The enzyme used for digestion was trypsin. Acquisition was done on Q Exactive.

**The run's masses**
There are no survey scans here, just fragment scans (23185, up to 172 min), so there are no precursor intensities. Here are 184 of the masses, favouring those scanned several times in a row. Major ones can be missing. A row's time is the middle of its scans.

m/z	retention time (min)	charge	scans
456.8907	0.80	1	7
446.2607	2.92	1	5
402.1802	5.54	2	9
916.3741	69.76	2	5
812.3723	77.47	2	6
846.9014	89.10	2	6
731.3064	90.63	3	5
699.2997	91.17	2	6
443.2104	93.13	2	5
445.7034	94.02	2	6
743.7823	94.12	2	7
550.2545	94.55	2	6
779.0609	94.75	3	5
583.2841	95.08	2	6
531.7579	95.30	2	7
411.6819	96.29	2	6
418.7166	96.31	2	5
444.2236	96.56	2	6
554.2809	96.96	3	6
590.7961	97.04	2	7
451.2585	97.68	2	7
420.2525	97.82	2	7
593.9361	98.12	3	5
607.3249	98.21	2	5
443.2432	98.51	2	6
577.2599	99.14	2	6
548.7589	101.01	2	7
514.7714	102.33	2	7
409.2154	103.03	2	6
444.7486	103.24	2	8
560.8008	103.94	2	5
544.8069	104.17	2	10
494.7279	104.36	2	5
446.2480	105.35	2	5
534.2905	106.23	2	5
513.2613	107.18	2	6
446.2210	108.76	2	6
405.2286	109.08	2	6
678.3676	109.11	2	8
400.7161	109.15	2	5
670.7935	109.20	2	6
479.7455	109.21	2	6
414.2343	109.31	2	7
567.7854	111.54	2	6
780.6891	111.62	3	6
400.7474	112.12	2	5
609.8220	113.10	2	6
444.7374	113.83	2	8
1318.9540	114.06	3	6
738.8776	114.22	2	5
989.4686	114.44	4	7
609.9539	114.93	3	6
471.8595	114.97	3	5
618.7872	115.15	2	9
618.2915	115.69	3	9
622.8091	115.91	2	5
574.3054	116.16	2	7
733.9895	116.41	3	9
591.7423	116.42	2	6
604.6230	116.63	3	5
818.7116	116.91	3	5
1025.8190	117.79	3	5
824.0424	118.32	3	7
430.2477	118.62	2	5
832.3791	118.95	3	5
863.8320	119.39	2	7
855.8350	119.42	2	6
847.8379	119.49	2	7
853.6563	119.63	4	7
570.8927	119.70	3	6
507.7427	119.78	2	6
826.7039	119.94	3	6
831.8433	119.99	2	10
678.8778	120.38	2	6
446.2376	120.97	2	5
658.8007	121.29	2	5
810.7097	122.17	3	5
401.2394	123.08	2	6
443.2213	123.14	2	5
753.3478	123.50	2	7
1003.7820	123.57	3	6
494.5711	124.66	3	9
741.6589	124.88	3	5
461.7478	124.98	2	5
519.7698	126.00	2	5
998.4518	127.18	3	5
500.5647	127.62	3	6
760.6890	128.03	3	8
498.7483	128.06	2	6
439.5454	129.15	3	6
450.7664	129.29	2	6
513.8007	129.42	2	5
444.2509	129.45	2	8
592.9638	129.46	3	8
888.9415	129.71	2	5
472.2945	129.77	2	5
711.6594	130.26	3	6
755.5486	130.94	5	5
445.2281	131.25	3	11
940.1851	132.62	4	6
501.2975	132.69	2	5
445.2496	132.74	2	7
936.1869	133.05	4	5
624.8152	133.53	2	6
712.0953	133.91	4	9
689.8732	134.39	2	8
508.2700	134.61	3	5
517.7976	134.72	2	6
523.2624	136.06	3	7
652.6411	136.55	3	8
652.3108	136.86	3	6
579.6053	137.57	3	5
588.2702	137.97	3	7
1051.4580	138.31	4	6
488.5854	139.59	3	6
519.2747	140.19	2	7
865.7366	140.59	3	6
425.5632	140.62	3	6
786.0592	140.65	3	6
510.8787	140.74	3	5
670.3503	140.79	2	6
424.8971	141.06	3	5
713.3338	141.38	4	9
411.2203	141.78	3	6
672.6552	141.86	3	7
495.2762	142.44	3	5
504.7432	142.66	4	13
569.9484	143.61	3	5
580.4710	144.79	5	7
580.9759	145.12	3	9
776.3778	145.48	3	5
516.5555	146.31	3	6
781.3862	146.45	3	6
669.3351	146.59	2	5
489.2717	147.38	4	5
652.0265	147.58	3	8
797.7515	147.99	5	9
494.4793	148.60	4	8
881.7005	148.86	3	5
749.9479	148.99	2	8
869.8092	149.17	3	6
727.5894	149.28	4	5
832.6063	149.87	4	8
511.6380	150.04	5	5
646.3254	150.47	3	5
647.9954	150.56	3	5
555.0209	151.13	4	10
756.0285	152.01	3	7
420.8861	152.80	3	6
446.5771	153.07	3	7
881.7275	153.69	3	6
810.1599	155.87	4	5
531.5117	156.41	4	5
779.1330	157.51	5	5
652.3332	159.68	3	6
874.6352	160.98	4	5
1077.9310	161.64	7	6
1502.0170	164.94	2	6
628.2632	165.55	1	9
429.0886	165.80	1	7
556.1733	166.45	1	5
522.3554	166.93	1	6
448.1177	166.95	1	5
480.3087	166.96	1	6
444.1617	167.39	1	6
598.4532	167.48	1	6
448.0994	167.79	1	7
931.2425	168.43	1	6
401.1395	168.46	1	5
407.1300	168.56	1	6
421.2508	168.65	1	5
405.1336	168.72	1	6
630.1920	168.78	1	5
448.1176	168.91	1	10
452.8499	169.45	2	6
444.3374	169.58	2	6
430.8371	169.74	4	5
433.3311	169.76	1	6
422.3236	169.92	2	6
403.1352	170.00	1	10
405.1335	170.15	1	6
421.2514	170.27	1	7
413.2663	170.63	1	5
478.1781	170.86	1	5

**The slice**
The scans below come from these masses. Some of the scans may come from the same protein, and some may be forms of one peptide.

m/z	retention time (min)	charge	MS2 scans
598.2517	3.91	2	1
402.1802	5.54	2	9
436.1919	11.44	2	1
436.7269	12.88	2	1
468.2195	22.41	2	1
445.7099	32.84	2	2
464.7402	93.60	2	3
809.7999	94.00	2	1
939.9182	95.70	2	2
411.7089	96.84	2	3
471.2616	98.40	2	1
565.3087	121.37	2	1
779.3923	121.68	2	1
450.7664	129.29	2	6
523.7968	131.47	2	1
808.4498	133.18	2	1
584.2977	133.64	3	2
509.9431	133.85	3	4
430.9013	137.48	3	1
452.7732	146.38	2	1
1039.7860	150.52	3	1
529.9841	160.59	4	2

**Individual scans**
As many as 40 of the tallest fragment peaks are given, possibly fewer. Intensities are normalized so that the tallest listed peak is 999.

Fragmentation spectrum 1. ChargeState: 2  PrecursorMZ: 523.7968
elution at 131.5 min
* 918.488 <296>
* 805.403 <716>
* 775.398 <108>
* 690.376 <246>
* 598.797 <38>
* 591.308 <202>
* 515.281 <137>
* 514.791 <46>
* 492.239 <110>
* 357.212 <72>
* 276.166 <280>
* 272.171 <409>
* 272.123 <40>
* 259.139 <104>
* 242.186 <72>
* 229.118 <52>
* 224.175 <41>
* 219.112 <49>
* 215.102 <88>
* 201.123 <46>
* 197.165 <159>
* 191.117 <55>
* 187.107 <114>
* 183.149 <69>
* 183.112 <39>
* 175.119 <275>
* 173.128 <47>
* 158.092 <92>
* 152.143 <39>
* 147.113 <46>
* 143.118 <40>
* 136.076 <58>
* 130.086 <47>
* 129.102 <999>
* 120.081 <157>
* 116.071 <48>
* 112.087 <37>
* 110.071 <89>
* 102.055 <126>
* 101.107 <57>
Fragment ions: 175.119 (y1 +R), 276.166 (y2 +T), 591.308 (y5 +SDI), 690.376 (y6 +V), 229.118 (b2 +DL), 357.212 (b3 +K), 158.092 (y1-NH3), 259.139 (y2-NH3), 201.123 (a2), 514.791 (prec-H2O++), 515.281 (prec-NH3++), 101.107 (imm K), 112.087 (imm R-NH3)
Call: DLKVSDITR (prob. 0.80); else anything else (prob. 0.20)

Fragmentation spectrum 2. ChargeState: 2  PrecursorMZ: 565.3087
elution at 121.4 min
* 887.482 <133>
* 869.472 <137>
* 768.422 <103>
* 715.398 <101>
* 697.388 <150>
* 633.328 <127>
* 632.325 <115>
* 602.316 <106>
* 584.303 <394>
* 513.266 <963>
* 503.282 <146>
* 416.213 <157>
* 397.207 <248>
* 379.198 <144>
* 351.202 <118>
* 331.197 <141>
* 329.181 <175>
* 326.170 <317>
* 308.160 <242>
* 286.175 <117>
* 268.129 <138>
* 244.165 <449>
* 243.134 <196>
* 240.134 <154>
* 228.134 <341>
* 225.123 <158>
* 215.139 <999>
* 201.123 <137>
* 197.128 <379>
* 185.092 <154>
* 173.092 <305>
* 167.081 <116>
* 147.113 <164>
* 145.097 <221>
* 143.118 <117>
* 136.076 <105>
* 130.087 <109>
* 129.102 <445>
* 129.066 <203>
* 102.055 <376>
Fragment ions: 147.113 (y1 +K), 326.170 (b3 +VEP), 397.207 (b4 +A), 129.102 (y1-H2O), 130.087 (y1-NH3), 602.316 (y6-H2O), 715.398 (y7-H2O), 308.160 (b3-H2O), 379.198 (b4-H2O), 201.123 (a2), 102.055 (imm E)
Call: VEPAIDTSGIK (prob. 0.55); else VPEAIDTSGIK (prob. 0.05); else anything else (prob. 0.40)

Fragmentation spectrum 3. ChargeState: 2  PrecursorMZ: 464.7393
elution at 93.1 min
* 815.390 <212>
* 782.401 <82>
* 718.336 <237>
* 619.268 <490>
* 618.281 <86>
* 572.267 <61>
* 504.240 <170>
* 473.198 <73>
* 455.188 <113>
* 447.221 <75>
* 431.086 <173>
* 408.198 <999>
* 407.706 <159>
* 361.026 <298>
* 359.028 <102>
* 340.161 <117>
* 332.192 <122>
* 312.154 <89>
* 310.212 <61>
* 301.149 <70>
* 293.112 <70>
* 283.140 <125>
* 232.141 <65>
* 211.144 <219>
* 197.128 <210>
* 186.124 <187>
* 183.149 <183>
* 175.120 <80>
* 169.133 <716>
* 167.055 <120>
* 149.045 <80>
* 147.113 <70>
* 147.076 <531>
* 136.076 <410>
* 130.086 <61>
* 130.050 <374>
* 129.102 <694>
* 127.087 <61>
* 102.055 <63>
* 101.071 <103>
Fragment ions: 147.113 (y1 +K), 504.240 (y4 +DNQ), 619.268 (y5 +D), 197.128 (b2 +VP), 310.212 (b3 +I), 129.102 (y1-H2O), 130.086 (y1-NH3), 169.133 (a2), 101.071 (imm Q)
Call: VPIDDNQK (prob. 0.98)

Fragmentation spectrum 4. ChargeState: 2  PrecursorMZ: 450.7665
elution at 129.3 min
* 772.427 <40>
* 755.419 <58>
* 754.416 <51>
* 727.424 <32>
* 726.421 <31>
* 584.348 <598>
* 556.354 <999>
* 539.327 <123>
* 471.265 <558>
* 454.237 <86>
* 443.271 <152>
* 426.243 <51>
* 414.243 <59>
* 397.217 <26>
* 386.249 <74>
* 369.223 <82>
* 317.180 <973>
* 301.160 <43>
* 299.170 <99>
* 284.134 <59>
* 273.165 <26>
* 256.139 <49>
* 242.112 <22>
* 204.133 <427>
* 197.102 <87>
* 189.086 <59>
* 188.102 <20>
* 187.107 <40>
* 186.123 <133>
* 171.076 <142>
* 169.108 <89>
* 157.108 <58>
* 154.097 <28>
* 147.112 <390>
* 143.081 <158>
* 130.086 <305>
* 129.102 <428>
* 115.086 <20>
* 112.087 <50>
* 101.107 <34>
Fragment ions: 147.112 (y1 +K), 204.133 (y2 +G), 772.427 (y9), 186.123 (b2 +KG), 539.327 (b6), 754.416 (b9 +ASG), 129.102 (y1-H2O), 130.086 (y1-NH3), 187.107 (y2-NH3), 101.107 (a1), 726.421 (a9)
Call: KGGPKAASGK (prob. 0.85); else anything else (prob. 0.15)

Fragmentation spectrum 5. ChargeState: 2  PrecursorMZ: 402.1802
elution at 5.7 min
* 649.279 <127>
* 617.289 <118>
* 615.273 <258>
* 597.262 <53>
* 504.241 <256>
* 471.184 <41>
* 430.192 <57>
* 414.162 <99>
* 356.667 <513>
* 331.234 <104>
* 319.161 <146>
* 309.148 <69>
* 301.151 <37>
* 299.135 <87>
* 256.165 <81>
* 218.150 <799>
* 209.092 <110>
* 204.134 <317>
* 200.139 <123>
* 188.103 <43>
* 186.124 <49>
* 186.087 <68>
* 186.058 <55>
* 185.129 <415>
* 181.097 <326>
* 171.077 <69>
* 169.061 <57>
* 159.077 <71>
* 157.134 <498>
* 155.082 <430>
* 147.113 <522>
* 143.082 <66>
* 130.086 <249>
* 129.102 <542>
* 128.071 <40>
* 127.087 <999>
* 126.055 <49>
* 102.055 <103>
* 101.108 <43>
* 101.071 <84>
Fragment ions: 147.113 (y1 +K), 204.134 (y2 +G), 319.161 (y3 +D), 186.087 (b2 +NA), 129.102 (y1-H2O), 130.086 (y1-NH3), 186.124 (y2-H2O), 301.151 (y3-H2O), 169.061 (b2-NH3), 101.108 (imm K)
Call: NASDPDGK (prob. 0.60); else anything else (prob. 0.40)

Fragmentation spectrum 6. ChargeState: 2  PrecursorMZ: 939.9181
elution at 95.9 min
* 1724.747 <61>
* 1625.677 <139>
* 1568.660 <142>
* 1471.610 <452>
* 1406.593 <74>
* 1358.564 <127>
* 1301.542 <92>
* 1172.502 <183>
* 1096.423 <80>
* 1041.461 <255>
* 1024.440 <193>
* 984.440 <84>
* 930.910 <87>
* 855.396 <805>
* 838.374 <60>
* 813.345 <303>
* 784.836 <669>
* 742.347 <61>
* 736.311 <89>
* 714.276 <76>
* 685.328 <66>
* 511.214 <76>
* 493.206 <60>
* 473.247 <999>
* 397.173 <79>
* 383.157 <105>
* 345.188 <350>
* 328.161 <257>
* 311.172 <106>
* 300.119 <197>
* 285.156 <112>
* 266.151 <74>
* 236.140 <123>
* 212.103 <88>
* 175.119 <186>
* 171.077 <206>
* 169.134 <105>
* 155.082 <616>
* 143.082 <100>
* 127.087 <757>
Fragment ions: 175.119 (y1 +R), 1471.610 (y12), 736.311 (y12++), 1568.660 (y13 +P), 784.836 (y13++), 1724.747 (y14 +R), 155.082 (b2 +GP), 1041.461 (b9), 127.087 (a2), 930.910 (prec-H2O++)
Call: GPRPC[+57.0215]QESEPADHGWR (prob. 0.25); else anything else (prob. 0.75)

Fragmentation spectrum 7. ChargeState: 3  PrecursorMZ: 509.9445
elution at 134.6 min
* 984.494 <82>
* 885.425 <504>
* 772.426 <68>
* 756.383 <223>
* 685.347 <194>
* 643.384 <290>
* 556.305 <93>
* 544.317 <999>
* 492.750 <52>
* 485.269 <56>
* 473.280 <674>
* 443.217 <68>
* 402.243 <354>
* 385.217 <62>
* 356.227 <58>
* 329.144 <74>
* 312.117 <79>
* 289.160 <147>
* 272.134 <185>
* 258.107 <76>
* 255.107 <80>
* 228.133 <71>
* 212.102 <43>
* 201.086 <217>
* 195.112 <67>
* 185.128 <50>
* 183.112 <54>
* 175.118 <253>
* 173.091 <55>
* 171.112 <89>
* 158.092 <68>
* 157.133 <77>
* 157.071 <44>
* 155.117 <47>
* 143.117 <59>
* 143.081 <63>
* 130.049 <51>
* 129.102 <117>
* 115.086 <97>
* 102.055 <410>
Fragment ions: 175.118 (y1 +R), 473.280 (y4 +QGI), 544.317 (y5 +A), 258.107 (b2 +EQ), 158.092 (y1-NH3), 102.055 (a1), 143.117 (int. GI-CO), 171.112 (int. GI), 485.269 (int. DKLQ)
Call: EQGGKDKLQAQGIR (prob. 0.60); else anything else (prob. 0.40)

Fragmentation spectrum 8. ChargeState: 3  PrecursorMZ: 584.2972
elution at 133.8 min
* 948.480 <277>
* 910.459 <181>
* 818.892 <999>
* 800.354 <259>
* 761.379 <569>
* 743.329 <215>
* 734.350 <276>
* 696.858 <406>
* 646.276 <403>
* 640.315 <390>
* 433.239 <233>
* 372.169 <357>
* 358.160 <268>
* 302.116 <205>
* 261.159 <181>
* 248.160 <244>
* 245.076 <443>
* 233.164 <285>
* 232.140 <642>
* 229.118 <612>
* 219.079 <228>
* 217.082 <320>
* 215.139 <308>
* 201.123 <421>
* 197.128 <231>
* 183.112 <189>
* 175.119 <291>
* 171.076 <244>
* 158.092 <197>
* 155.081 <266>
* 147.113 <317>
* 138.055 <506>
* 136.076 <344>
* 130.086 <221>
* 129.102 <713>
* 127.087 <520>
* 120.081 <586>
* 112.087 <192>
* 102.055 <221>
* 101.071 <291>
Fragment ions: 147.113 (y1 +K), 248.160 (y2 +T), 433.239 (y4 +GQ), 640.315 (y11++), 696.858 (y12++ +L), 761.379 (y13++ +E), 818.892 (y14++ +D), 229.118 (b2 +ID), 358.160 (b3 +E), 129.102 (y1-H2O), 130.086 (y1-NH3), 201.123 (a2), 101.071 (imm Q), 102.055 (imm E), 112.087 (imm R-NH3), 136.076 (imm Y)
Call: IDELDYSRPLDGQTK selected as M+1 (prob. 0.90)

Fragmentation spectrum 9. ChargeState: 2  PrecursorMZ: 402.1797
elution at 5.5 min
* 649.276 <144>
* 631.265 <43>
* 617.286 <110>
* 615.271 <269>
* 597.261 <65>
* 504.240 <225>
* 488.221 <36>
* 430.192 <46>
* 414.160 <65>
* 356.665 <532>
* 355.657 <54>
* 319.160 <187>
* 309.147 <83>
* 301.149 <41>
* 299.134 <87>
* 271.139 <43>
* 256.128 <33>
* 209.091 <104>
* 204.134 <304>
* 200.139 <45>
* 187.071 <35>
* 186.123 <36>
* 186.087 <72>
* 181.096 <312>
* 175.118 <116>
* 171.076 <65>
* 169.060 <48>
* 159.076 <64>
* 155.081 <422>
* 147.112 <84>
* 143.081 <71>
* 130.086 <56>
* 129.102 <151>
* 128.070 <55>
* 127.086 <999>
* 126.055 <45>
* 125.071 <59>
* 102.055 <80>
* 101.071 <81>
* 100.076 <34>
Fragment ions: 147.112 (y1 +K), 204.134 (y2 +G), 319.160 (y3 +D), 186.087 (b2 +NA), 129.102 (y1-H2O), 130.086 (y1-NH3), 186.123 (y2-H2O), 301.149 (y3-H2O), 169.060 (b2-NH3)
Call: NASDPDGK (prob. 0.70); else anything else (prob. 0.30)

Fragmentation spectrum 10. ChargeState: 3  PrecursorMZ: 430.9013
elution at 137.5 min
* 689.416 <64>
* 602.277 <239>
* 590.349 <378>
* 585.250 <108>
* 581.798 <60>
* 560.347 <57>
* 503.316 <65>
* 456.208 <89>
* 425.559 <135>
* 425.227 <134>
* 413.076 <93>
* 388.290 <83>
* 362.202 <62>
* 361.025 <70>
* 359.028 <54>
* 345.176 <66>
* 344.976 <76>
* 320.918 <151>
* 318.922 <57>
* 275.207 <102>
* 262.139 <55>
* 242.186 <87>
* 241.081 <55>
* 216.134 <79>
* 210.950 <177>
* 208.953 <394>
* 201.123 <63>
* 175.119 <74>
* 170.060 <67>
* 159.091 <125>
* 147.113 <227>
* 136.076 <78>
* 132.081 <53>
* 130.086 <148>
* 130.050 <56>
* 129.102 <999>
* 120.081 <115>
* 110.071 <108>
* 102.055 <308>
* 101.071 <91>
Fragment ions: 147.113 (y1 +K), 590.349 (y5), 689.416 (y6 +V), 602.277 (b5), 129.102 (y1-H2O), 130.086 (y1-NH3), 216.134 (y2-H2O), 456.208 (b4-NH3), 585.250 (b5-NH3), 425.227 (prec-NH3+++), 101.071 (imm Q), 102.055 (imm E), 425.559 (prec-NH3+++ 13C)
Call: [+57.0215]-LQSSEVEVKSK (prob. 0.40); else anything else (prob. 0.60)

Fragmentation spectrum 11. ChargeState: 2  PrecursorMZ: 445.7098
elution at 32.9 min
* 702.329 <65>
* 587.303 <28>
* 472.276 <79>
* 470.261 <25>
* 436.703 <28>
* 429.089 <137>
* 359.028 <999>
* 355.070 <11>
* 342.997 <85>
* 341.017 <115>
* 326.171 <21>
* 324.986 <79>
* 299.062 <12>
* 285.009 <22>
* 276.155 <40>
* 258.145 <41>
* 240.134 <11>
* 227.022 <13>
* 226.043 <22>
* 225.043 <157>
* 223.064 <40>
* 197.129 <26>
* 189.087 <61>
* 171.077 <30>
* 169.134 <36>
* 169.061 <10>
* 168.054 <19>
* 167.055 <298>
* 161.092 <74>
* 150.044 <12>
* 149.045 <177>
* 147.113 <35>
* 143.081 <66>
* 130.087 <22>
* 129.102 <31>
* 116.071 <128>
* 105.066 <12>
Fragment ions: 147.113 (y1 +K), 276.155 (y2 +E), 702.329 (y6), 189.087 (b2 +TS), 129.102 (y1-H2O), 130.087 (y1-NH3), 258.145 (y2-H2O), 171.077 (b2-H2O), 161.092 (a2), 436.703 (prec-H2O++)
Call: TSEAEPEK (prob. 0.60); else anything else (prob. 0.40)

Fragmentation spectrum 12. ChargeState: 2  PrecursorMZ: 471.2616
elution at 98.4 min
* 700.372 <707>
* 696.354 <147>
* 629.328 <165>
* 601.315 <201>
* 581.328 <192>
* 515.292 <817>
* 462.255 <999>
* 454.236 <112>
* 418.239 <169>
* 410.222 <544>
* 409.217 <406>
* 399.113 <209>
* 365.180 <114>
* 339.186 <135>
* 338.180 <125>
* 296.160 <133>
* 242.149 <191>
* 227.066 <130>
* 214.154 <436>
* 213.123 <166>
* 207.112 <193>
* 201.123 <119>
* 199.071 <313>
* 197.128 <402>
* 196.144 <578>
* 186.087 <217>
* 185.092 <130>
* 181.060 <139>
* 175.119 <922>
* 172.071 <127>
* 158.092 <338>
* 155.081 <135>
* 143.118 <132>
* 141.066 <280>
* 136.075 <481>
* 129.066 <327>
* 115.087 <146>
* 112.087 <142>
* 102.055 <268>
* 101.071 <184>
Fragment ions: 175.119 (y1 +R), 418.239 (y3 +KD), 629.328 (y5 +PN), 700.372 (y6 +A), 242.149 (b2 +QL), 158.092 (y1-NH3), 296.160 (b3-NH3), 101.071 (a1), 214.154 (a2), 462.255 (prec-H2O++), 112.087 (imm R-NH3)
Call: QLAPNKDR (prob. 0.55); else anything else (prob. 0.45)

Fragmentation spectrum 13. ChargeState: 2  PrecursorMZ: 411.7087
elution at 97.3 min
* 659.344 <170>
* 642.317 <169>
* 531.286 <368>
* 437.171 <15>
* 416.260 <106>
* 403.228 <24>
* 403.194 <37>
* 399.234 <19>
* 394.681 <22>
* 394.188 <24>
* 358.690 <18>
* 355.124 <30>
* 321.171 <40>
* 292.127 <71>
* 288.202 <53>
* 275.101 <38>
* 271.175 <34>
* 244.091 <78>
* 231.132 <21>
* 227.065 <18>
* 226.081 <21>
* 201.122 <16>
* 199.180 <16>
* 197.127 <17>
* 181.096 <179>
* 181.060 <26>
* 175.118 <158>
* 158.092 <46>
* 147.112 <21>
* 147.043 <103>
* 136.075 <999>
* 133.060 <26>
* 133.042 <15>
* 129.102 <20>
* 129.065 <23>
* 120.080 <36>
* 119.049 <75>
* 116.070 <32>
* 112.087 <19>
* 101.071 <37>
Fragment ions: 175.118 (y1 +R), 288.202 (y2 +I), 416.260 (y3 +Q), 244.091 (b3 +DGA), 158.092 (y1-NH3), 271.175 (y2-NH3), 399.234 (y3-NH3), 226.081 (b3-H2O), 403.194 (prec-NH3++), 129.065 (int. GA), 292.127 (int. YQ), 101.071 (imm Q), 112.087 (imm R-NH3), 136.075 (imm Y)
Call: DGAYQIR (prob. 0.30); else anything else (prob. 0.70)

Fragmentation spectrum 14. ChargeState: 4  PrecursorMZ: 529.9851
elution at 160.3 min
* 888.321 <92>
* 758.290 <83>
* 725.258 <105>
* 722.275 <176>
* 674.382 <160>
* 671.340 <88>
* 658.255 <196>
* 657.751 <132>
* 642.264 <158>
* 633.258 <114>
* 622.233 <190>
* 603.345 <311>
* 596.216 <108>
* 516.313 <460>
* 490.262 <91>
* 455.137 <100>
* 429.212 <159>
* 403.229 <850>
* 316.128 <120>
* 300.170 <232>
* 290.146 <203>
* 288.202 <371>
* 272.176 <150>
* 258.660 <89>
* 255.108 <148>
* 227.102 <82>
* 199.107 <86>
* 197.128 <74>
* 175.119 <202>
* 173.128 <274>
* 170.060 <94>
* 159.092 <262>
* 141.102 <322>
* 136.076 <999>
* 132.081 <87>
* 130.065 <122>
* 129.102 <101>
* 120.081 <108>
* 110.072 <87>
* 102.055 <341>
Fragment ions: 175.119 (y1 +R), 288.202 (y2 +I), 403.229 (y3 +D), 490.262 (y4 +S), 603.345 (y5 +L), 102.055 (a1), 120.081 (imm F), 159.092 (imm W)
Call: EEPAFSWSC[+57.0215]SEFGLSDIR (prob. 0.85); else anything else (prob. 0.15)

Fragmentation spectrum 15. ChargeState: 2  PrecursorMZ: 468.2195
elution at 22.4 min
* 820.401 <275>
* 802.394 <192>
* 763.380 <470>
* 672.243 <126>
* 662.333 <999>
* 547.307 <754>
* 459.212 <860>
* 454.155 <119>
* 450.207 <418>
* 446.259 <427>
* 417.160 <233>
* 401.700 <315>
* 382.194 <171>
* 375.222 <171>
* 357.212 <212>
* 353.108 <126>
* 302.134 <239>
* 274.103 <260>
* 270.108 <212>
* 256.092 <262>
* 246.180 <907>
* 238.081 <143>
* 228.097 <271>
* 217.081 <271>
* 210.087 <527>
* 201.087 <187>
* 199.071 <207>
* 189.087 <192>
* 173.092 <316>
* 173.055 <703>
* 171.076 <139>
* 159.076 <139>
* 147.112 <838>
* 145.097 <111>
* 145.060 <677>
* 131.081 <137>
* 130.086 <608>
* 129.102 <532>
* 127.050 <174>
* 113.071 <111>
Fragment ions: 147.112 (y1 +K), 375.222 (y3 +ID), 446.259 (y4 +A), 662.333 (y6 +TD), 217.081 (b2 +TD), 274.103 (b3 +G), 129.102 (y1-H2O), 130.086 (y1-NH3), 357.212 (y3-H2O), 199.071 (b2-H2O), 256.092 (b3-H2O), 189.087 (a2), 459.212 (prec-H2O++)
Call: TDGTDAIDK (prob. 0.95)

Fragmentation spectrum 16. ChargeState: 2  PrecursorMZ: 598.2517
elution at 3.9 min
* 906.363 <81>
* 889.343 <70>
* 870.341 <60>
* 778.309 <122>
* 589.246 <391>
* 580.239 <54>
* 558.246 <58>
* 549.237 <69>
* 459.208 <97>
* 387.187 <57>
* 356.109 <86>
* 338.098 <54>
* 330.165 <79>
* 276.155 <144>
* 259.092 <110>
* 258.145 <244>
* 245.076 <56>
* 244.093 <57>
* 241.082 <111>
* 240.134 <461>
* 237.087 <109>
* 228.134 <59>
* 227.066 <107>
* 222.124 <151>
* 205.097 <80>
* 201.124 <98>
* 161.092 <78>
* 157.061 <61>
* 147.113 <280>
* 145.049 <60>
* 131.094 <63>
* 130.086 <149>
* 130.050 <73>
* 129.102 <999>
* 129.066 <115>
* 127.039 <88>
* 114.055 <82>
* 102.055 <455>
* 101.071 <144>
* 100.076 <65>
Fragment ions: 147.113 (y1 +K), 276.155 (y2 +E), 258.145 (b2 +KE), 387.187 (b3 +E), 589.246 (b5 +DS), 129.102 (y1-H2O), 130.086 (y1-NH3), 240.134 (b2-H2O), 102.055 (imm E)
Call: KEEDSSEDEK (prob. 0.99)

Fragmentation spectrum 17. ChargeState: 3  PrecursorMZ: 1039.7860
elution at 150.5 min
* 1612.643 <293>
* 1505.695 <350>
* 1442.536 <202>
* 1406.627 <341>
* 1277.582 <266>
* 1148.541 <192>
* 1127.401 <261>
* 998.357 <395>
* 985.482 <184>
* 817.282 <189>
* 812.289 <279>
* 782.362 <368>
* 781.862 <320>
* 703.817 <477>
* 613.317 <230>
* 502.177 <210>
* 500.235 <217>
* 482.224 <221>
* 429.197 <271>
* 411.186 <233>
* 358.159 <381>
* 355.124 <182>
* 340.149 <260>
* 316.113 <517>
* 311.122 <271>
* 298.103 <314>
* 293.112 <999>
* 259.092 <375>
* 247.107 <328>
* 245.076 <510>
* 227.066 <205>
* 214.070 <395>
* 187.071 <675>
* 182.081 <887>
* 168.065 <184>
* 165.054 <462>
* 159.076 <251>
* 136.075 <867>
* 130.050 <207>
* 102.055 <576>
Fragment ions: 182.081 (y1 +Y), 311.122 (y2 +E), 1612.643 (y15), 245.076 (b2 +ED), 358.159 (b3 +L), 429.197 (b4 +A), 500.235 (b5 +A), 613.317 (b6 +L), 985.482 (b9 +EKD), 1148.541 (b10 +Y), 1277.582 (b11 +E), 1406.627 (b12 +E), 703.817 (b12++), 1505.695 (b13 +V), 781.862 (b14++ +G), 293.112 (y2-H2O), 227.066 (b2-H2O), 340.149 (b3-H2O), 411.186 (b4-H2O), 482.224 (b5-H2O), 102.055 (a1), 159.076 (int. EG-CO), 187.071 (int. EG), 259.092 (int. EE), 298.103 (int. EEG-H2O), 316.113 (int. EEG), 136.075 (imm Y), 782.362 (b14++ 13C)
Call: EDLAALEKDYEEVGVDSVEAEAEEGEEY (prob. 0.90)

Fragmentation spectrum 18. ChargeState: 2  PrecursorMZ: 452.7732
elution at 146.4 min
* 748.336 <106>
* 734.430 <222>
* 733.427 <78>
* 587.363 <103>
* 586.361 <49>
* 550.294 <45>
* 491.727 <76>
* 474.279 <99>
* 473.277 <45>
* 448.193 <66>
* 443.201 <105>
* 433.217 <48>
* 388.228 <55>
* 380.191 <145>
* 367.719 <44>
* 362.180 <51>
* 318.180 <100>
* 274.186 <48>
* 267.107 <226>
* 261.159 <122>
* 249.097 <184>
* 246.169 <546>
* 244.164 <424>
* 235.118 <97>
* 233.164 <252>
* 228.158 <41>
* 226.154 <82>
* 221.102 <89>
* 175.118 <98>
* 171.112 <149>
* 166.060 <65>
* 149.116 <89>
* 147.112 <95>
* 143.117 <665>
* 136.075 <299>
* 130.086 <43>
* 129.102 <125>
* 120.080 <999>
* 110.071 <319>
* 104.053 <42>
Fragment ions: 147.112 (y1 +K), 318.180 (y3 +GN), 261.159 (b2 +FL), 474.279 (b4 +RG), 587.363 (b5 +L), 129.102 (y1-H2O), 130.086 (y1-NH3), 233.164 (a2), 120.080 (imm F)
Call: FLRGLGNK (prob. 0.50); else anything else (prob. 0.50)

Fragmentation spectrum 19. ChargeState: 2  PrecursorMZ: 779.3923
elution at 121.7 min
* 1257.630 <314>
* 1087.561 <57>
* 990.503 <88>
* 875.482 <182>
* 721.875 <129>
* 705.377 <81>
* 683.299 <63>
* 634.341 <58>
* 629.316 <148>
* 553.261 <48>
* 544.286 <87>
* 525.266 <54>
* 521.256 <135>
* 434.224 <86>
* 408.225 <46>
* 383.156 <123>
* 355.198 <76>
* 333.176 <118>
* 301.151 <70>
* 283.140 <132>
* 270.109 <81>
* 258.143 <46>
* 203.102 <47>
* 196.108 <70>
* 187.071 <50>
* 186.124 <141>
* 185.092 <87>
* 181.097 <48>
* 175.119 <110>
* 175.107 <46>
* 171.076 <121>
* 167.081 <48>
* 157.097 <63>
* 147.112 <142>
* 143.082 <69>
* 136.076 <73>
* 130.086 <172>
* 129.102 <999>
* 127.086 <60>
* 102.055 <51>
Fragment ions: 175.119 (y1 +R), 1257.630 (y12), 629.316 (y12++), 186.124 (b2 +KG), 301.151 (b3 +D), 283.140 (b3-H2O), 553.261 (b6-NH3)
Call: KGDVGP[+15.9949]RGP[+15.9949]P[+15.9949]GFP[+15.9949]GR (prob. 0.35); else KGDIYVRFM[+15.9949]EGAR (prob. 0.05); else anything else (prob. 0.60)

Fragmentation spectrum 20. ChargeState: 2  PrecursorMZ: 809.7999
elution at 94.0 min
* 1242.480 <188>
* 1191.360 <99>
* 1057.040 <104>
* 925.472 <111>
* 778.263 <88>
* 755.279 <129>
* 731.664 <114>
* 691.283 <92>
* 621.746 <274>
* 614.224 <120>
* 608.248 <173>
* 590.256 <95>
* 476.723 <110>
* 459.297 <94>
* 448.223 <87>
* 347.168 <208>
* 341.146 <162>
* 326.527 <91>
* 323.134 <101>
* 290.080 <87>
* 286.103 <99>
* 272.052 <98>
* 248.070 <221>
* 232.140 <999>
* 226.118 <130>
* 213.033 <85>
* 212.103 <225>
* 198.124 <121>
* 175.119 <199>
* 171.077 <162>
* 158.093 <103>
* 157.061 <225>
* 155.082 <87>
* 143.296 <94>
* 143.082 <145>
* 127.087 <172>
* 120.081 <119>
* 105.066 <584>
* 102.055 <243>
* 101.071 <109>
Fragment ions: 175.119 (y1 +R), 232.140 (y2 +G), 248.070 (b2 +SC[+57.0215]), 158.093 (y1-NH3), 102.055 (imm E)
Call: SC[+57.0215]DSDEDYEAGGTGR (prob. 0.25); else anything else (prob. 0.75)

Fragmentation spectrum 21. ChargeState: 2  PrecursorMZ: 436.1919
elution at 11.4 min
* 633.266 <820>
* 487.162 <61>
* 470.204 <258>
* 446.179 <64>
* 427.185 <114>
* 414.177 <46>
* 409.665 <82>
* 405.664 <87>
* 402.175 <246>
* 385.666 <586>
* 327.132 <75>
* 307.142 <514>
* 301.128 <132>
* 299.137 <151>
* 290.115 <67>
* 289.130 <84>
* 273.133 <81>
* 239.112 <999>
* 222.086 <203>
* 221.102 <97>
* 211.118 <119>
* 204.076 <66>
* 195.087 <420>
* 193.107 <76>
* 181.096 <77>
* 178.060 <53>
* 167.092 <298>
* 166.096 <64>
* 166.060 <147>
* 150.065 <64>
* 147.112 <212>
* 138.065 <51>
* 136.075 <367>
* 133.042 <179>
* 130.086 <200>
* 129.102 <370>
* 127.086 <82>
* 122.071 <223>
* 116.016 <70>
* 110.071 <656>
Fragment ions: none made
Call: not identified

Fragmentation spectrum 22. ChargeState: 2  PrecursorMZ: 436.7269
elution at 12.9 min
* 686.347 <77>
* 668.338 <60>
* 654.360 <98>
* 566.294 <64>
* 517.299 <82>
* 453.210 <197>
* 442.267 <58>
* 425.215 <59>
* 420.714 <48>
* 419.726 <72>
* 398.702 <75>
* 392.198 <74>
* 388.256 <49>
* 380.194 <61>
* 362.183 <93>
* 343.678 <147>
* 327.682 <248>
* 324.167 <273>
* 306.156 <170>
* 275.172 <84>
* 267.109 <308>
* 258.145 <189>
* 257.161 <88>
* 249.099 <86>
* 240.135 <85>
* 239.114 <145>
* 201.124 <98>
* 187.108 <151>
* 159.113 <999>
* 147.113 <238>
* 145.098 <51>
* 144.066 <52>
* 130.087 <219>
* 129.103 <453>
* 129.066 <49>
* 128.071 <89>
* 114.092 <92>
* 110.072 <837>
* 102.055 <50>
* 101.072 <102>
Fragment ions: 147.113 (y1 +K), 686.347 (y6), 343.678 (y6++), 187.108 (b2 +VS), 324.167 (b3 +H), 129.103 (y1-H2O), 130.087 (y1-NH3), 668.338 (y6-H2O), 306.156 (b3-H2O), 159.113 (a2), 201.124 (int. LS), 425.215 (int. SHLS), 453.210 (int. HLSD), 110.072 (imm H)
Call: VSHLSDSK (prob. 0.50); else SVC[+57.0215]HLQK selected as M+1 (prob. 0.10); else anything else (prob. 0.40)

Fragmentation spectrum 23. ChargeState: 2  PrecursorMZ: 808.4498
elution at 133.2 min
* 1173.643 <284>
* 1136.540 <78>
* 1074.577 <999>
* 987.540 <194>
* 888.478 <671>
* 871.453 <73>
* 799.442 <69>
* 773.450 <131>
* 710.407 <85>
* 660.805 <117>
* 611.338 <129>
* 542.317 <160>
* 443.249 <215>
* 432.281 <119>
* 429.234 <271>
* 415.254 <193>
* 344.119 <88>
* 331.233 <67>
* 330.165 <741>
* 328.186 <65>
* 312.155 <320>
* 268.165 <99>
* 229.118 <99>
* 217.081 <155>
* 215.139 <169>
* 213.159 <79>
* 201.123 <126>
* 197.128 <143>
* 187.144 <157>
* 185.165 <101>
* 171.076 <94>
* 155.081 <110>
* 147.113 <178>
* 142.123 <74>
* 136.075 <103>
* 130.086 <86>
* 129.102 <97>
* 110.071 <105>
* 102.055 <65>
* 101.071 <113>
Fragment ions: 147.113 (y1 +K), 1074.577 (y9), 201.123 (b2 +TV), 330.165 (b3 +E), 429.234 (b4 +V), 542.317 (b5 +L), 129.102 (y1-H2O), 130.086 (y1-NH3), 312.155 (b3-H2O), 799.442 (prec-H2O++), 185.165 (int. VL-CO), 213.159 (int. VL), 229.118 (int. VE), 328.186 (int. VEV), 102.055 (imm E)
Call: TVEVLEPEVTKLMK (prob. 0.90)

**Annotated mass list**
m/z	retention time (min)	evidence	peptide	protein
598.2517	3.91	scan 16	KEEDSSEDEK	-
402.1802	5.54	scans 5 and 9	NASDPDGK (uncertain)	-
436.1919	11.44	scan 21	unknown	-
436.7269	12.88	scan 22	VSHLSDSK (uncertain)	-
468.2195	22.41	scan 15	TDGTDAIDK	-
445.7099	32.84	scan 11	TSEAEPEK (uncertain)	-
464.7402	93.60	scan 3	VPIDDNQK	-
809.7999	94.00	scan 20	SC[+57.0215]DSDEDYEAGGTGR (only a guess)	-
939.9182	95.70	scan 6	GPRPC[+57.0215]QESEPADHGWR (only a guess)	-
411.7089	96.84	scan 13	DGAYQIR (only a guess)	-
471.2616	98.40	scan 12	QLAPNKDR (uncertain)	-
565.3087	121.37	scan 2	VEPAIDTSGIK (uncertain)	-
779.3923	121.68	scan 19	KGDVGP[+15.9949]RGP[+15.9949]P[+15.9949]GFP[+15.9949]GR (only a guess)	-
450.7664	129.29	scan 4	KGGPKAASGK	-
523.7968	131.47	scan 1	DLKVSDITR (uncertain)	-
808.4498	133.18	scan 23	TVEVLEPEVTKLMK	-
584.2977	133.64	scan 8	IDELDYSRPLDGQTK selected as M+1	Succinate dehydrogenase [ubiquinone] flavoprotein subunit, mitochondrial (A0A0H5S8R3)
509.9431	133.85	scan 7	EQGGKDKLQAQGIR (uncertain)	-
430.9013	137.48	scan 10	[+57.0215]-LQSSEVEVKSK (only a guess)	-
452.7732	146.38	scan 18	FLRGLGNK (only a guess)	-
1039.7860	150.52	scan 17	EDLAALEKDYEEVGVDSVEAEAEEGEEY	-
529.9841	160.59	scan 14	EEPAFSWSC[+57.0215]SEFGLSDIR	-